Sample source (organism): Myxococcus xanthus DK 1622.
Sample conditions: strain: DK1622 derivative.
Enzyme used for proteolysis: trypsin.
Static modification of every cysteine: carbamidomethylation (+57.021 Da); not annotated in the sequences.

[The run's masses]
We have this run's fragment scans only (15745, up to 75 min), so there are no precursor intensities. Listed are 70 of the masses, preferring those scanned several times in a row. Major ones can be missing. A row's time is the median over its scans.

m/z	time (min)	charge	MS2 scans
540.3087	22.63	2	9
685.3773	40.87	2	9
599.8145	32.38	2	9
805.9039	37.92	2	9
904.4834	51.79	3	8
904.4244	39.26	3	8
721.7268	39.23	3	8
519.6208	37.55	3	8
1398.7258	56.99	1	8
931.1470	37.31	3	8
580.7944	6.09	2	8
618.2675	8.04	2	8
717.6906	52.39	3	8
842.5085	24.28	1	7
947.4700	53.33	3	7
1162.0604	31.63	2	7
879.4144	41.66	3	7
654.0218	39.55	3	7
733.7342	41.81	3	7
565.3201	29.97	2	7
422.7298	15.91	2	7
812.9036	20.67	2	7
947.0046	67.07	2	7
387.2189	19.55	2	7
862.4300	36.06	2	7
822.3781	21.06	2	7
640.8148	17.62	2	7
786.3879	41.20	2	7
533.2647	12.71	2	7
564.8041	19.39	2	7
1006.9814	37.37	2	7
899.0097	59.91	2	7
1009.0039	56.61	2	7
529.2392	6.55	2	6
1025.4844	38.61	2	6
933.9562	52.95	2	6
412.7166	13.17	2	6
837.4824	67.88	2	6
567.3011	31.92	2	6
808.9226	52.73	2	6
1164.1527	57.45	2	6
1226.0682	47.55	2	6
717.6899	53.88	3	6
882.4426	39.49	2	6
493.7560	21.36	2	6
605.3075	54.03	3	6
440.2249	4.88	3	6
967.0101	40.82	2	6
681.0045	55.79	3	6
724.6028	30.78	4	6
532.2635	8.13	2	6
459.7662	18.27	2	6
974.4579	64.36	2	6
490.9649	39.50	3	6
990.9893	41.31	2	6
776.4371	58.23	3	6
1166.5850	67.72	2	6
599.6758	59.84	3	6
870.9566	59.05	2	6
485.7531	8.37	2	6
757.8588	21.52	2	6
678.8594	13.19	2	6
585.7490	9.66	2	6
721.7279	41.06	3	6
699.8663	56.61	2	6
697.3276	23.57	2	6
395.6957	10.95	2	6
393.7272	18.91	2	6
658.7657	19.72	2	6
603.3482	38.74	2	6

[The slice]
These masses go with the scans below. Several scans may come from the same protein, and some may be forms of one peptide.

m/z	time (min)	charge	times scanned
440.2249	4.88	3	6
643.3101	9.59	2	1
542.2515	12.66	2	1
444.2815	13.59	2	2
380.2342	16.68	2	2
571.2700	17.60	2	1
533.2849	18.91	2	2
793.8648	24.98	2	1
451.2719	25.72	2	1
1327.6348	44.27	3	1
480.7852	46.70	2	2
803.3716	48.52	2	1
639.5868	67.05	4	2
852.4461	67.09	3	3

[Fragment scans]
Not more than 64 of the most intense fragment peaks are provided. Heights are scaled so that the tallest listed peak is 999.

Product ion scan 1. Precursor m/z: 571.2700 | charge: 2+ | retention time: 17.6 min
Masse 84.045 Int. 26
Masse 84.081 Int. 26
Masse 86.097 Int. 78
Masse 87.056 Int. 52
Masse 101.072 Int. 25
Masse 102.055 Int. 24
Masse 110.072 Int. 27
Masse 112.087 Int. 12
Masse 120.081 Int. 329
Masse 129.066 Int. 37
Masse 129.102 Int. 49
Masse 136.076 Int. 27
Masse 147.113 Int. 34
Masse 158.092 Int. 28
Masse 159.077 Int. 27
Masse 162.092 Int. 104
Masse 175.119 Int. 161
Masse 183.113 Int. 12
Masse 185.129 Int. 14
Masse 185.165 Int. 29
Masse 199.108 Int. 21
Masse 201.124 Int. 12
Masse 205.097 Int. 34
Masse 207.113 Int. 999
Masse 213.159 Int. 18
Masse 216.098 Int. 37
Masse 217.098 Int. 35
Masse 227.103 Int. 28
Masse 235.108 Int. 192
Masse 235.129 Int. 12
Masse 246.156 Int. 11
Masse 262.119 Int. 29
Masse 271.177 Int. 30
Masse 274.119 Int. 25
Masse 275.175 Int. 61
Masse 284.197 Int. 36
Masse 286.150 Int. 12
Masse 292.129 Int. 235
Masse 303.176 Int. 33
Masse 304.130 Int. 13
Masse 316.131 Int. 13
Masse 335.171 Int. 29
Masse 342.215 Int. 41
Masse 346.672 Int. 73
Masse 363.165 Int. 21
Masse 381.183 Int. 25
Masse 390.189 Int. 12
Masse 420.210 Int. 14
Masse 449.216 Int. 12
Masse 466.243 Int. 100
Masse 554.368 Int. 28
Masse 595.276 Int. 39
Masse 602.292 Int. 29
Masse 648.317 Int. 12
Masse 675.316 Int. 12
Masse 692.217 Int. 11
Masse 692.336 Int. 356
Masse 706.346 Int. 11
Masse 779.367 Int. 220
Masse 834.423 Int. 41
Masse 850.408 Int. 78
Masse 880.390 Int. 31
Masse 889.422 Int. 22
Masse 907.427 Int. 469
Proposed peptide: SFGASPEYGAR
Certainty: very strong, 99%
Ion assignments: imm. E-H2O at 84.045, int(GA-CO) at 101.072, imm. E at 102.055, imm. R-NH3 at 112.087, imm. F at 120.081, int(GA) at 129.066, imm. Y at 136.076, y1-NH3+ at 158.092, int(AS) at 159.077, y1+ at 175.119, int(PE-CO) at 199.108, int(FG) at 205.097, a2+ at 207.113, int(GAS) at 216.098, b2-H2O+ at 217.098, int(PE) at 227.103, b2+ at 235.108, y2+ at 246.156, b3-H2O+ at 274.119, y3-NH3+ at 286.150, b3+ at 292.129, y3+ at 303.176, a4+ at 335.171, y6++ at 346.672, b4+ at 363.165, y7-H2O++ at 381.183, y7++ at 390.189, y4-NH3+ at 449.216, y4+ at 466.243, y6-NH3+ at 675.316, y6+ at 692.336, y7+ at 779.367, y8+ at 850.408, y9-H2O+ at 889.422, y9+ at 907.427

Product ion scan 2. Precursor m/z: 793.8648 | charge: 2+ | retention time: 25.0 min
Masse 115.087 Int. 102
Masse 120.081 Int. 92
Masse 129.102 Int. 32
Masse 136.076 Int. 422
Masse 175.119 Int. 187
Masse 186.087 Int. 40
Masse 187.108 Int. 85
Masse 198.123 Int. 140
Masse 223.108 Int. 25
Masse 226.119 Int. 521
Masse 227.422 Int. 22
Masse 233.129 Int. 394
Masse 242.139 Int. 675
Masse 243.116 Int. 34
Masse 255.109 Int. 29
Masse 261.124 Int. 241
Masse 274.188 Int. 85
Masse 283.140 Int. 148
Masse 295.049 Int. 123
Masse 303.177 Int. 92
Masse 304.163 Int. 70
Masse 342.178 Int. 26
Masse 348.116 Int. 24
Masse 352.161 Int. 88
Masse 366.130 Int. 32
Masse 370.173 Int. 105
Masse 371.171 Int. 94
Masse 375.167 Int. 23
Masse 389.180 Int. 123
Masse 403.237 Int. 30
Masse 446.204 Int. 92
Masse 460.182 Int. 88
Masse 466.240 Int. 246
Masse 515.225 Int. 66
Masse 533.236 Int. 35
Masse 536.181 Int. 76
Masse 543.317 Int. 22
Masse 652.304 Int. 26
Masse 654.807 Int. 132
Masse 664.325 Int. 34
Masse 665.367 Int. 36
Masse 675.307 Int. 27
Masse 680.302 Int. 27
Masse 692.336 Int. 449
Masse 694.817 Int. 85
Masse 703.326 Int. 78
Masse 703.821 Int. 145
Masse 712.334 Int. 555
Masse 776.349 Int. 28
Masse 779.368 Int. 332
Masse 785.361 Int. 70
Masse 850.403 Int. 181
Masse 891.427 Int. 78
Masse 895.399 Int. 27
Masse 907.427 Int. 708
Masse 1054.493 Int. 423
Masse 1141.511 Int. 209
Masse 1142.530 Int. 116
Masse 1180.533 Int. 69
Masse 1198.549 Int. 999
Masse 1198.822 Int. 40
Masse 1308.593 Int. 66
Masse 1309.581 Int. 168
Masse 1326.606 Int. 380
Compared with scan 1, this peptide measures about 445.19 Da heavier. Recurring here: scan 1's y1+, y3+, y4+, y6+, y7+, y8+ and y9+. Shifted by that mass: that scan's b2+ to 680.302 (b6+ here).
Proposed peptide: YPQGSFGASPEYGAR
Certainty: very strong, 99%
Ion assignments: imm. F at 120.081, imm. Y at 136.076, y1+ at 175.119, int(QG) at 186.087, int(PQ-CO) at 198.123, int(PQ) at 226.119, a2+ at 233.129, b2-H2O+ at 243.116, b2+ at 261.124, int(PQG) at 283.140, y3+ at 303.177, int(PQGS) at 370.173, b3-H2O+ at 371.171, b3+ at 389.180, b4+ at 446.204, y4+ at 466.240, b5-H2O+ at 515.225, b5+ at 533.236, a6+ at 652.304, y13-H2O++ at 654.807, y6-NH3+ at 675.307, b6+ at 680.302, y6+ at 692.336, y14-H2O++ at 703.326, y14-NH3++ at 703.821, y14++ at 712.334, y7+ at 779.368, y8+ at 850.403, b9+ at 895.399, y9+ at 907.427, y10+ at 1054.493, y12-H2O+ at 1180.533, y12+ at 1198.549, y13-H2O+ at 1308.593, y13-NH3+ at 1309.581, y13+ at 1326.606

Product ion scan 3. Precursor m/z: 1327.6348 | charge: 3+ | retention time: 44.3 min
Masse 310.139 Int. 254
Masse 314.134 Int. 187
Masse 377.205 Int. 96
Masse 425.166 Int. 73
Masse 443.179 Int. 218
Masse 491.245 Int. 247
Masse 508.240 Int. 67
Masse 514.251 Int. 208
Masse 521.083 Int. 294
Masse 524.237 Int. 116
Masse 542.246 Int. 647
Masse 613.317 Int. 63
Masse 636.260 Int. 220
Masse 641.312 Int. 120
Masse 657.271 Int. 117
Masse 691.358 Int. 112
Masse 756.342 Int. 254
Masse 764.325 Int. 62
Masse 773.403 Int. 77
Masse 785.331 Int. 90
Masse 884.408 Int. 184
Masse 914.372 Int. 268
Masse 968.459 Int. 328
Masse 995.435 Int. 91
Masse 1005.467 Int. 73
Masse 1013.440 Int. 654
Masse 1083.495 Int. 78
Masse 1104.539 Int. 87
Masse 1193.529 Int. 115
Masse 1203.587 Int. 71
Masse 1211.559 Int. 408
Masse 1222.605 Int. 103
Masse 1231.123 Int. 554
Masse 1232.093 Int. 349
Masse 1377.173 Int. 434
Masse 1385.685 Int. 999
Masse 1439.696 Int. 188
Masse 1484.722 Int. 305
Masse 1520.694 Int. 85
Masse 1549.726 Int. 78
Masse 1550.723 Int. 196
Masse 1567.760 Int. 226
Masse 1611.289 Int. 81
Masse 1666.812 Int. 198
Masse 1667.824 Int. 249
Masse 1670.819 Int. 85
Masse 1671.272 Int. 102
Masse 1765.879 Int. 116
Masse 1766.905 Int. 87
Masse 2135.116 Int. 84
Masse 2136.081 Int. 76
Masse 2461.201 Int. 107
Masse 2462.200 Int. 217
Proposed peptide: VPDTEVDQEPTPPDPNDQQLVVQLDKDGGYSINTEK
Certainty: strong, 90%
Ion assignments: int(PPD) at 310.139, int(PDT) at 314.134, y3+ at 377.205, int(PDTE) at 443.179, y4+ at 491.245, int(PTPPD) at 508.240, a5+ at 514.251, b5-H2O+ at 524.237, b5+ at 542.246, a6+ at 613.317, int(PPDPND) at 636.260, b6+ at 641.312, int(PDTEVD) at 657.271, y6+ at 691.358, b7+ at 756.342, b8+ at 884.408, y9+ at 968.459, b9-H2O+ at 995.435, b9+ at 1013.440, y10+ at 1083.495, b11-H2O+ at 1193.529, b11+ at 1211.559, y22-NH3++ at 1222.605, y22++ at 1231.123, y25-NH3++ at 1377.173, y25++ at 1385.685, y13+ at 1439.696, y27++ at 1484.722, b14+ at 1520.694, y14-H2O+ at 1549.726, y14-NH3+ at 1550.723, y14+ at 1567.760, y15+ at 1666.812, y15+ iso1 at 1667.824, y30++ at 1670.819, y16+ at 1765.879, y19+ at 2135.116, y22+ at 2461.201, y22+ iso1 at 2462.200

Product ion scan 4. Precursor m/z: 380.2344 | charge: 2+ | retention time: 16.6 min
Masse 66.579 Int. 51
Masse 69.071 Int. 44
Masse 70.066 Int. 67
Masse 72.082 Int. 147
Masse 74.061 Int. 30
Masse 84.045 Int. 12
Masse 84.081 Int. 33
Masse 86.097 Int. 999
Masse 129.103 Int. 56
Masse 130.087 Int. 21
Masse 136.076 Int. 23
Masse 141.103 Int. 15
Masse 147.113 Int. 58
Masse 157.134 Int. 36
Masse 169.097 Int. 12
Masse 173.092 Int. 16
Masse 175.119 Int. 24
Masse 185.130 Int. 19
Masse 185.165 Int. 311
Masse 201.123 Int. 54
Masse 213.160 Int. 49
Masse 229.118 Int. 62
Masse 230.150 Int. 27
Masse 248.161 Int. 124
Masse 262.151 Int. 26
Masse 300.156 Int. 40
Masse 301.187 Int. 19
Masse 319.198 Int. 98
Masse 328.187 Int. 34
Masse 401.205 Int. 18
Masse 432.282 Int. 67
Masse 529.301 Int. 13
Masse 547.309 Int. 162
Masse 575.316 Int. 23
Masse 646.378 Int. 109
Proposed peptide: IVDIATK
Certainty: very strong, 99%
Ion assignments: imm. V at 72.082, imm. T at 74.061, imm. K-NH3 at 84.081, imm. L/I at 86.097, y1-H2O+ at 129.103, y1-NH3+ at 130.087, y1+ at 147.113, int(IA-CO) at 157.134, int(AT) at 173.092, int(IA) at 185.130, a2+ at 185.165, int(DI-CO) at 201.123, b2+ at 213.160, int(DI) at 229.118, y2-H2O+ at 230.150, y2+ at 248.161, int(DIA) at 300.156, y3-H2O+ at 301.187, y3+ at 319.198, b3+ at 328.187, int(DIAT) at 401.205, y4+ at 432.282, y5-H2O+ at 529.301, y5+ at 547.309, y6+ at 646.378

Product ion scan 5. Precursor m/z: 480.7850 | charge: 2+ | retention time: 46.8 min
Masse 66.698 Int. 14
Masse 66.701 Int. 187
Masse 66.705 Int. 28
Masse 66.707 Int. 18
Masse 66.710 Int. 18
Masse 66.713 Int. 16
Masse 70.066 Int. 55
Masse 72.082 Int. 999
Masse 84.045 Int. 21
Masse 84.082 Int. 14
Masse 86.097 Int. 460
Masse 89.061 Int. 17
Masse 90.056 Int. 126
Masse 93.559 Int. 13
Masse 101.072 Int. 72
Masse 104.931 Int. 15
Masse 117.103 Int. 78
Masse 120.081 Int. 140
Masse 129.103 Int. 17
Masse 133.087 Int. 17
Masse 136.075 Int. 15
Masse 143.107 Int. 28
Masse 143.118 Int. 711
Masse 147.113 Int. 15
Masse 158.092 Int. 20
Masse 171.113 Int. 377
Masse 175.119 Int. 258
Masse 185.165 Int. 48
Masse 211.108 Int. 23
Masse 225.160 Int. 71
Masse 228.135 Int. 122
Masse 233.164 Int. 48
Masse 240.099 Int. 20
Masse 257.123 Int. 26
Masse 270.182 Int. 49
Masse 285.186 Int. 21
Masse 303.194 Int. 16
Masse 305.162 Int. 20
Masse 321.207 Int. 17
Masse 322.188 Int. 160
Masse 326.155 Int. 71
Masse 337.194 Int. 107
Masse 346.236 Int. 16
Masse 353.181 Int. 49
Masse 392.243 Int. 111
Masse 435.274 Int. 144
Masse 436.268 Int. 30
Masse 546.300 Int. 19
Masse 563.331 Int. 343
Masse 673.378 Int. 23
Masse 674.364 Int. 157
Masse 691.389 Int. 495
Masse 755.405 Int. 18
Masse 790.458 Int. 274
Proposed peptide: GLVQQLFR
Certainty: very strong, 99%
Ion assignments: imm. V at 72.082, imm. Q-NH3 at 84.045, imm. L/I at 86.097, imm. Q at 101.072, imm. F at 120.081, a2+ at 143.118, y1-NH3+ at 158.092, b2+ at 171.113, y1+ at 175.119, int(VQ) at 228.135, int(QQ) at 257.123, b3+ at 270.182, y2-NH3+ at 305.162, y2+ at 322.188, y3+ at 435.274, y4-NH3+ at 546.300, y4+ at 563.331, y5-NH3+ at 674.364, y5+ at 691.389, y6+ at 790.458

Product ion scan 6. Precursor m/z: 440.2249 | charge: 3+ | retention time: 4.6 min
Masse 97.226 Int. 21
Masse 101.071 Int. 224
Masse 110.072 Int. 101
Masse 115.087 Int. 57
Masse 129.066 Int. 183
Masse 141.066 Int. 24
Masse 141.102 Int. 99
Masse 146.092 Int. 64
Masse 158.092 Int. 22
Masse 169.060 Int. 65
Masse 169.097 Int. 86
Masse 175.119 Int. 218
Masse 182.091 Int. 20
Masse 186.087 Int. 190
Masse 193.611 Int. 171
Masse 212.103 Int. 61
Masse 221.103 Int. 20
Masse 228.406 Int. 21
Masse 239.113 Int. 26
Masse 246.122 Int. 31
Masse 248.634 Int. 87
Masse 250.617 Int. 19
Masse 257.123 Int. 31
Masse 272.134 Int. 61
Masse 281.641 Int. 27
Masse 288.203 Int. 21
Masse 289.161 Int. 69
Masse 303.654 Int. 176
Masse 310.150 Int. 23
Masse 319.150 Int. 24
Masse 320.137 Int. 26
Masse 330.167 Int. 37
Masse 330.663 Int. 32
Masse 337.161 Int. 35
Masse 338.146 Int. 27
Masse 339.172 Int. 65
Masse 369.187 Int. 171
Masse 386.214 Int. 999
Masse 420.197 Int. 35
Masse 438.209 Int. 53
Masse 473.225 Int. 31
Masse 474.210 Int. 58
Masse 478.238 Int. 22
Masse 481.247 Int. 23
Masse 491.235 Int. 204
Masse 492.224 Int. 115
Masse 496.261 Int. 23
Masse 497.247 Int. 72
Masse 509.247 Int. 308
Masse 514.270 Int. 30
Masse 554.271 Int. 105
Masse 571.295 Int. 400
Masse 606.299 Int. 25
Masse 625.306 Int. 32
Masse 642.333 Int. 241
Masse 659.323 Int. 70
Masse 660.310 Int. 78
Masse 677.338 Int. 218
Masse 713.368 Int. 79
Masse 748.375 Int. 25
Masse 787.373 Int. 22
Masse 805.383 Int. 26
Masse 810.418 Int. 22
Proposed peptide: QAHTAPAAGQPNR
Certainty: very strong, 99%
Ion assignments: a1+ at 101.071, imm. H at 110.072, int(AG) at 129.066, int(AP-CO) at 141.102, y1-NH3+ at 158.092, int(AP) at 169.097, y1+ at 175.119, b2-H2O+ at 182.091, int(GQ) at 186.087, y3++ at 193.611, int(PN) at 212.103, int(HT-H2O) at 221.103, int(HT) at 239.113, b5-H2O++ at 246.122, int(AGQ) at 257.123, y2-NH3+ at 272.134, y2+ at 289.161, b6++ at 303.654, int(AHT) at 310.150, b3-H2O+ at 319.150, b3-NH3+ at 320.137, b7-H2O++ at 330.167, b3+ at 337.161, b7++ at 339.172, y3-NH3+ at 369.187, y3+ at 386.214, b4-H2O+ at 420.197, b4+ at 438.209, b5-H2O+ at 491.235, b5-NH3+ at 492.224, y4-H2O+ at 496.261, y4-NH3+ at 497.247, b5+ at 509.247, y4+ at 514.270, y5-NH3+ at 554.271, y5+ at 571.295, b6+ at 606.299, y6-NH3+ at 625.306, y6+ at 642.333, b7-H2O+ at 659.323, b7-NH3+ at 660.310, b7+ at 677.338, y7+ at 713.368, b8+ at 748.375, y8+ at 810.418

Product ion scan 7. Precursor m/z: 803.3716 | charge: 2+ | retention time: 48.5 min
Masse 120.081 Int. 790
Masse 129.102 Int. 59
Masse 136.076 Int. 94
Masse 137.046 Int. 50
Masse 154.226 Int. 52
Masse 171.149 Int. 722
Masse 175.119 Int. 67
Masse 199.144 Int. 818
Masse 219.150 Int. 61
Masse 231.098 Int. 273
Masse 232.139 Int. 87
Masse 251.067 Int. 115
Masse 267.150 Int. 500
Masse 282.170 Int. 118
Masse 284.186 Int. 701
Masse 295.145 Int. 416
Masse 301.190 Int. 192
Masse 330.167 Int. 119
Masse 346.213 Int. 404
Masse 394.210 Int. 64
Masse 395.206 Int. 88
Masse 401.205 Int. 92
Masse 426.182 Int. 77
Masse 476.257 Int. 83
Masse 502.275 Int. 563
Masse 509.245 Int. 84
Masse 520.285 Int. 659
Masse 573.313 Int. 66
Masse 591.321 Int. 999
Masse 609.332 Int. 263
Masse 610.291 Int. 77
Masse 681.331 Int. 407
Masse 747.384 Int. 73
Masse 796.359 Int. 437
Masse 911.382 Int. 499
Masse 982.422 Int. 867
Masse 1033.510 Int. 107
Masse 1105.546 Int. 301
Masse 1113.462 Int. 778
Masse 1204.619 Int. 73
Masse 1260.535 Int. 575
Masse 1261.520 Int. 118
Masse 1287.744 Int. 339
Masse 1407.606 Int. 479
Proposed peptide: VVFFMADDATNYGR
Certainty: very strong, 99%
Ion assignments: imm. F at 120.081, imm. Y at 136.076, a2+ at 171.149, y1+ at 175.119, b2+ at 199.144, y2+ at 232.139, int(FF-CO) at 267.150, int(FF) at 295.145, b3+ at 346.213, int(VFF) at 394.210, y3+ at 395.206, int(FFM) at 426.182, y4+ at 509.245, y5+ at 610.291, y6+ at 681.331, y7+ at 796.359, y8+ at 911.382, y9+ at 982.422, y10+ at 1113.462, y11+ at 1260.535, y12+ at 1407.606

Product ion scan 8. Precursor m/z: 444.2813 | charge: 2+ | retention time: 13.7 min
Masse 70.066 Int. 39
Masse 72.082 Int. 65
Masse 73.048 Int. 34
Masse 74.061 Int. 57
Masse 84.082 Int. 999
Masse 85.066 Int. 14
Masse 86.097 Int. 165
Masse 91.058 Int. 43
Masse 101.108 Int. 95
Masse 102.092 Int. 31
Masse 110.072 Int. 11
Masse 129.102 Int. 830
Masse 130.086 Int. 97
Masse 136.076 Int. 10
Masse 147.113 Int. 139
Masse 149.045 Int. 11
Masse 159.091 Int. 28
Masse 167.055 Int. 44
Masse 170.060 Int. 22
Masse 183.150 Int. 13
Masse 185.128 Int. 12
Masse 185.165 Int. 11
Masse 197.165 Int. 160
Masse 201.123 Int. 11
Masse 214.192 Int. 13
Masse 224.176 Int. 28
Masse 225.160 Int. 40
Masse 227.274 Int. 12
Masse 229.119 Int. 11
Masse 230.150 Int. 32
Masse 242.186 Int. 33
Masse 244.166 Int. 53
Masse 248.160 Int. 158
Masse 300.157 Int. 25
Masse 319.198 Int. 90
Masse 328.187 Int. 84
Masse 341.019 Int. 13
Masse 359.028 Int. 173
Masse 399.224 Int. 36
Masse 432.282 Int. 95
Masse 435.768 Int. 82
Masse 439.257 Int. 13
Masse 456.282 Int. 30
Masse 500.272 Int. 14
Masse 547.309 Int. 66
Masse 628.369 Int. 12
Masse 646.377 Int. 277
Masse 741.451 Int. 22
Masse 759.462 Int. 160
Against scan 4, the neutral mass is about 128.09 Da heavier. Shared peaks include scan 4's y1+, y2+, y3+, y4+, y5+ and y6+. Shifted by that mass: that scan's b3+ to 456.282 (b4+ here).
Proposed peptide: KIVDIATK
Certainty: very strong, 99%
Ion assignments: imm. V at 72.082, imm. T at 74.061, imm. K-NH3 at 84.082, imm. L/I at 86.097, a1+ at 101.108, y1-H2O+ at 129.102, y1-NH3+ at 130.086, y1+ at 147.113, a2+ at 214.192, b2-H2O+ at 224.176, b2-NH3+ at 225.160, y2-H2O+ at 230.150, b2+ at 242.186, y2+ at 248.160, int(DIA) at 300.157, y3+ at 319.198, int(IVD) at 328.187, int(VDIA) at 399.224, y4+ at 432.282, precursor-NH3++ at 435.768, b4-NH3+ at 439.257, b4+ at 456.282, y5+ at 547.309, y6-H2O+ at 628.369, y6+ at 646.377, b7+ at 741.451, y7+ at 759.462

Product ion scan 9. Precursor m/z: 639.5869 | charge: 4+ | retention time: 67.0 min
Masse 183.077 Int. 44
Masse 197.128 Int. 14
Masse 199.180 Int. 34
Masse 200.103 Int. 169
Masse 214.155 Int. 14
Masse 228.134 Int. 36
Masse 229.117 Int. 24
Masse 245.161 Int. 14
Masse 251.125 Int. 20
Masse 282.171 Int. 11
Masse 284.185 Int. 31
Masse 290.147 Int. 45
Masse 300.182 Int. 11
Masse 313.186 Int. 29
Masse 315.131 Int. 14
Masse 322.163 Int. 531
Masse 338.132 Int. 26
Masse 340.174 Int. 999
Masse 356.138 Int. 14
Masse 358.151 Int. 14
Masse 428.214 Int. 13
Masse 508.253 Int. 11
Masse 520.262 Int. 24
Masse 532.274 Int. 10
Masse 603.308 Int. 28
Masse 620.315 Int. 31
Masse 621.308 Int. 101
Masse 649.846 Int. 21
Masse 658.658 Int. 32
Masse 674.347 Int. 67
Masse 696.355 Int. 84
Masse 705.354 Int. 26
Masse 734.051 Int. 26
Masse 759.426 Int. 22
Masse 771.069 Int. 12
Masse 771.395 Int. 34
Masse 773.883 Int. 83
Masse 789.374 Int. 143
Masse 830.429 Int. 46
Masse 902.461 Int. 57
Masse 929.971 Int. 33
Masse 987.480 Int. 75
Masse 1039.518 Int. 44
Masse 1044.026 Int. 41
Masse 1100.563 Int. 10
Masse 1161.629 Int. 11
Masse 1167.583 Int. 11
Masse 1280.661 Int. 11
Proposed peptide: GVAQILDAQIHELQHIDAAIEDR
Certainty: very strong, 99%
Ion assignments: b3+ at 228.134, y2+ at 290.147, int(AQI) at 313.186, int(DAQ) at 315.131, int(LDAQ) at 428.214, int(QIHE) at 508.253, y9++ at 520.262, y4+ at 532.274, y5+ at 603.308, y16+++ at 620.315, y17+++ at 658.658, y6+ at 674.347, y18+++ at 696.355, y12++ at 705.354, y19+++ at 734.051, y13++ at 773.883, y7+ at 789.374, y14++ at 830.429, y8+ at 902.461, y16++ at 929.971, y17++ at 987.480, y9+ at 1039.518, y18++ at 1044.026, y19++ at 1100.563, y10+ at 1167.583, y11+ at 1280.661

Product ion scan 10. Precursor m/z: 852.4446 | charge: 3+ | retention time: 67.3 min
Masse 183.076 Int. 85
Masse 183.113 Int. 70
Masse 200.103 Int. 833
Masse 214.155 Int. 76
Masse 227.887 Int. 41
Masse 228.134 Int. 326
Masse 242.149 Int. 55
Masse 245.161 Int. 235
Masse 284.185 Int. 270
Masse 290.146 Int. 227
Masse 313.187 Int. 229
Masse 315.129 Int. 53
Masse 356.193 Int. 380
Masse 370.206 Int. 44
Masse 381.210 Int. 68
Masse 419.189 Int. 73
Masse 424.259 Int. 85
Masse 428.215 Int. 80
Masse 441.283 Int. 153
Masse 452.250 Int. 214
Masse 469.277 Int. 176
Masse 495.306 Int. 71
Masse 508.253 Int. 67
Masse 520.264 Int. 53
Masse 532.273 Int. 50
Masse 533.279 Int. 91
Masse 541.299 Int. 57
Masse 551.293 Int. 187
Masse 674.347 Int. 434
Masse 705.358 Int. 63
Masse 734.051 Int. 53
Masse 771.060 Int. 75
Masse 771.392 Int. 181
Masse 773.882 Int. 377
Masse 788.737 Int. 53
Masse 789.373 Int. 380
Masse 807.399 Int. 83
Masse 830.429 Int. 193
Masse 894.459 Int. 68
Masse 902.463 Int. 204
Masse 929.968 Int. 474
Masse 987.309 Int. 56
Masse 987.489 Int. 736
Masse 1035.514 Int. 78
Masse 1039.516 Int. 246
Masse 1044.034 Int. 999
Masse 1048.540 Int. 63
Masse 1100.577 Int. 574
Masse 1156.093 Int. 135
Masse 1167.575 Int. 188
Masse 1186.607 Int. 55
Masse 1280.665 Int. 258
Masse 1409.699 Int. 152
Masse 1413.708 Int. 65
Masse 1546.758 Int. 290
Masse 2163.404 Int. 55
Same neutral mass as scan 9, in a different charge state and at about the same time. The peaks in common include scan 9's y11+, y12++, y13++, y14++, y16++, y17++, y18++ and y19++.
Proposed peptide: GVAQILDAQIHELQHIDAAIEDR
Certainty: very strong, 99%
Ion assignments: int(AQ) at 200.103, int(QI-CO) at 214.155, b3+ at 228.134, int(QI) at 242.149, y2+ at 290.146, int(AQI) at 313.187, int(DAQ) at 315.129, b4+ at 356.193, y3+ at 419.189, int(LDAQ) at 428.215, a5+ at 441.283, b5-NH3+ at 452.250, b5+ at 469.277, int(QIHE) at 508.253, y9++ at 520.264, y4+ at 532.273, y6+ at 674.347, y12++ at 705.358, y13++ at 773.882, y7+ at 789.373, y14++ at 830.429, y15++ at 894.459, y8+ at 902.463, y16++ at 929.968, y17++ at 987.489, y18-NH3++ at 1035.514, y9+ at 1039.516, y18++ at 1044.034, y19++ at 1100.577, y20-NH3++ at 1156.093, y10+ at 1167.575, y11+ at 1280.665, y12+ at 1409.699, y13+ at 1546.758

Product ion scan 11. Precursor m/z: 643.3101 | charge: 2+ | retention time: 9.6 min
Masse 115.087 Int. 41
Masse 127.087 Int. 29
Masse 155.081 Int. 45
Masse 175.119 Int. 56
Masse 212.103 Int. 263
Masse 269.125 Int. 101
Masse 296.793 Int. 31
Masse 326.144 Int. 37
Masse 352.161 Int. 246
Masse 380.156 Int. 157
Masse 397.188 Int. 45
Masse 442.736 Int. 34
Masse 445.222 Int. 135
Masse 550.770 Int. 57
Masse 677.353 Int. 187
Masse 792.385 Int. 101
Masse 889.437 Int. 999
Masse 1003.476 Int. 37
Proposed peptide: AGGPNPDSNSTLR
Certainty: very strong, 99%
Ion assignments: int(GP-CO) at 127.087, int(GP) at 155.081, y1+ at 175.119, int(PN) at 212.103, int(GPN) at 269.125, int(GGPN) at 326.144, b5-NH3+ at 380.156, y8++ at 445.222, y10++ at 550.770, y6+ at 677.353, y7+ at 792.385, y8+ at 889.437, y9+ at 1003.476

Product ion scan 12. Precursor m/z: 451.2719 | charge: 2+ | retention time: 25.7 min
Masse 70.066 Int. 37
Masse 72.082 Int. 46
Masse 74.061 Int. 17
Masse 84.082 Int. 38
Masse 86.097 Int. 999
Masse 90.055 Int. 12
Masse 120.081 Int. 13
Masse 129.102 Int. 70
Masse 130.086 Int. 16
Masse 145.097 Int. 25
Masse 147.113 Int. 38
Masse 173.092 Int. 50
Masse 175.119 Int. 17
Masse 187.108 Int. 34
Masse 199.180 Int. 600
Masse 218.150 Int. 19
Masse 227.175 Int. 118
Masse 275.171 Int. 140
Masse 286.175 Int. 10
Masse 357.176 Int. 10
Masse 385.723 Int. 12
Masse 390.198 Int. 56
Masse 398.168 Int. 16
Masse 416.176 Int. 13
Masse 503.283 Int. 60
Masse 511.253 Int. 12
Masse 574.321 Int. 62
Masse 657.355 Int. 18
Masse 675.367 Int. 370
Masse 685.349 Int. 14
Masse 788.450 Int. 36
Proposed peptide: LITALDGAK
Certainty: very strong, 99%
Ion assignments: imm. T at 74.061, imm. K-NH3 at 84.082, imm. L/I at 86.097, y1-H2O+ at 129.102, y1-NH3+ at 130.086, int(TA-CO) at 145.097, y1+ at 147.113, int(TA) at 173.092, a2+ at 199.180, y2+ at 218.150, b2+ at 227.175, y3+ at 275.171, int(ITA) at 286.175, int(ALDG) at 357.176, y8-H2O++ at 385.723, y4+ at 390.198, y5+ at 503.283, y6+ at 574.321, y7-H2O+ at 657.355, y7+ at 675.367, y8+ at 788.450

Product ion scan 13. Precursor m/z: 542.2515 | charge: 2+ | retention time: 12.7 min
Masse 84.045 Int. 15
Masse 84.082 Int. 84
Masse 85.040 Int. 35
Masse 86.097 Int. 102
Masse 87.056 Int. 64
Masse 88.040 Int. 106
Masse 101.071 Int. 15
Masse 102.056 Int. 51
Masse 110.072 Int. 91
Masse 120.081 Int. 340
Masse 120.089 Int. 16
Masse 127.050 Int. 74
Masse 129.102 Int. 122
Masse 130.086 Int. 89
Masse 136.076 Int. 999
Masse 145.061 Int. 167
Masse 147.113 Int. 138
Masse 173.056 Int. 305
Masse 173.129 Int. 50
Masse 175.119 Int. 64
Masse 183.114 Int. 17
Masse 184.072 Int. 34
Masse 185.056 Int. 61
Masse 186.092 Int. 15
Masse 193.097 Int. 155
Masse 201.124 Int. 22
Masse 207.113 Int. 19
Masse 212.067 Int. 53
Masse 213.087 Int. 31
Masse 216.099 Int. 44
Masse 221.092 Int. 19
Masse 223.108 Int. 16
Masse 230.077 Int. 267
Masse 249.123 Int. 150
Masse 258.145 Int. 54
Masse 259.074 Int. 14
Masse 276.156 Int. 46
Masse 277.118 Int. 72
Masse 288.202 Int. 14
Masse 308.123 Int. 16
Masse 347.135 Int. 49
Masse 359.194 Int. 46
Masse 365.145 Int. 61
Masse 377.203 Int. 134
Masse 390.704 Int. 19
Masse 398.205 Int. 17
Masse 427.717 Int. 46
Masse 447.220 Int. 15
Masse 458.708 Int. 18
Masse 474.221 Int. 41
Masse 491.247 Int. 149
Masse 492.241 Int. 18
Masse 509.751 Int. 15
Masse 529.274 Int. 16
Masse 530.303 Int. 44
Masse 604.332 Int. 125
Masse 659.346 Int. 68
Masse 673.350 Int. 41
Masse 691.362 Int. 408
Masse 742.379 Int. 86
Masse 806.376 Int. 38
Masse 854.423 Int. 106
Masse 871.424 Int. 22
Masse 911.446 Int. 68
Against scan 3, this peptide measures about 2897.39 Da lighter. The peaks in common include that scan's y3+, y4+ and y6+.
Proposed peptide: DGGYSINTEK
Certainty: very strong, 99%
Ion assignments: imm. E-H2O at 84.045, imm. K-NH3 at 84.082, imm. L/I at 86.097, imm. N at 87.056, a1+ at 88.040, imm. E at 102.056, y1-H2O+ at 129.102, y1-NH3+ at 130.086, imm. Y at 136.076, a2+ at 145.061, y1+ at 147.113, b2+ at 173.056, int(SI-CO) at 173.129, int(SI-H2O) at 183.114, int(GY-CO) at 193.097, int(SI) at 201.124, b3-H2O+ at 212.067, int(NT) at 216.099, int(GY) at 221.092, b3+ at 230.077, y2-H2O+ at 258.145, y2+ at 276.156, int(GYS) at 308.123, y3-H2O+ at 359.194, int(GGYS) at 365.145, y3+ at 377.203, y7++ at 427.717, y8-H2O++ at 447.220, y4-NH3+ at 474.221, y4+ at 491.247, y5+ at 604.332, y6-H2O+ at 673.350, y6+ at 691.362, y7+ at 854.423, y8+ at 911.446

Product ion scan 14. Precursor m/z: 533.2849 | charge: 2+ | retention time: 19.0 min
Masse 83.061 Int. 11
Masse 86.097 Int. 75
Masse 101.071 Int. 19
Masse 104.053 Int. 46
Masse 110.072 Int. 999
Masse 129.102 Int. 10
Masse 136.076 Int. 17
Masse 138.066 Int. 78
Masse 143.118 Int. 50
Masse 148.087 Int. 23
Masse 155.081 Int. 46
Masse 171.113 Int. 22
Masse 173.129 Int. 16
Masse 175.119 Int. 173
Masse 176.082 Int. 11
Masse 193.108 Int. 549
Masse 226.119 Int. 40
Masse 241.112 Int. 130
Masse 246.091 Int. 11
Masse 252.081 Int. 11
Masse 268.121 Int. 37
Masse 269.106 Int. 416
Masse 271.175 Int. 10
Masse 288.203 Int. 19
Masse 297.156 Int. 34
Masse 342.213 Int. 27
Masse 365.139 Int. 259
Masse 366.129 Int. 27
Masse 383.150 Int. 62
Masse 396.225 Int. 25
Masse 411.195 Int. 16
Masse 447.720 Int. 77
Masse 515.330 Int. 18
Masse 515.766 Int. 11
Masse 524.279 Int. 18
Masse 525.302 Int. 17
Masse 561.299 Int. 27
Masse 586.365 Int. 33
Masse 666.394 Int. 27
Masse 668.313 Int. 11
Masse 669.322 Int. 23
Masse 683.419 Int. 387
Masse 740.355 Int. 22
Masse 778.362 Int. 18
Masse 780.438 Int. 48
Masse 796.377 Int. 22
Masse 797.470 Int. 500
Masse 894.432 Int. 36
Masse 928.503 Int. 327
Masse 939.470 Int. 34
Proposed peptide: HMNPAQVLR
Certainty: very strong, 99%
Ion assignments: imm. L/I at 86.097, imm. Q at 101.071, imm. M at 104.053, imm. H at 110.072, y1+ at 175.119, a2+ at 241.112, int(MN) at 246.091, b2+ at 269.106, y2-NH3+ at 271.175, y2+ at 288.203, int(PAQ) at 297.156, y6++ at 342.213, b3-H2O+ at 365.139, b3+ at 383.150, int(PAQV) at 396.225, int(NPAQ) at 411.195, y4+ at 515.330, precursor-H2O++ at 524.279, y5+ at 586.365, y6-NH3+ at 666.394, y6+ at 683.419, b7+ at 778.362, y7-NH3+ at 780.438, y7+ at 797.470, y8+ at 928.503

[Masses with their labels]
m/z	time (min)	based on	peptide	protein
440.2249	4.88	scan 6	QAHTAPAAGQPNR	Uncharacterized protein (Q1D4F5)
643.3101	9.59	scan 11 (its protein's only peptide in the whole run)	AGGPNPDSNSTLR	MXAN_7062 (rests on one peptide)
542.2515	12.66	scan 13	DGGYSINTEK	Biopolymer transport protein, ExbD/TolR family (Q1DCC0)
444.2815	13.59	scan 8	KIVDIATK	hppA
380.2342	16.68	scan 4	IVDIATK	hppA
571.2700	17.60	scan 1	SFGASPEYGAR	Uncharacterized protein (Q1D4F5)
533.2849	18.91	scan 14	HMNPAQVLR	hppA
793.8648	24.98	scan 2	YPQGSFGASPEYGAR	Uncharacterized protein (Q1D4F5)
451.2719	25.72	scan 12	LITALDGAK	Biopolymer transport protein, ExbD/TolR family (Q1DCC0)
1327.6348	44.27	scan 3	VPDTEVDQEPTPPDPNDQQLVVQLDKDGGYSINTEK	Biopolymer transport protein, ExbD/TolR family (Q1DCC0)
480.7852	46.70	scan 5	GLVQQLFR	Uncharacterized protein (Q1D4F5)
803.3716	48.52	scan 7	VVFFMADDATNYGR	Biopolymer transport protein, ExbD/TolR family (Q1DCC0)
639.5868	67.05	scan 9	GVAQILDAQIHELQHIDAAIEDR	Uncharacterized protein (Q1D4F5)
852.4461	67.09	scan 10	GVAQILDAQIHELQHIDAAIEDR	Uncharacterized protein (Q1D4F5)

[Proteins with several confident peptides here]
- Scans 1, 2, 5, 6, 9 and 10: 5 peptides of Uncharacterized protein (MXAN_4293, Q1D4F5). These scans cover residues 9-23, 37-44, 52-74 and 77-89 of its 157 residues.
- Scans 3, 7, 12 and 13: 4 peptides of Biopolymer transport protein, ExbD/TolR family (MXAN_1446, Q1DCC0). These scans cover residues 51-86 and 109-131 of its 166 residues.
- Scans 4, 8 and 14: 3 peptides of Putative K(+)-stimulated pyrophosphate-energized sodium pump (hppA, Q1DBQ0). These scans cover residues 300-308 and 567-574 of its 692 residues.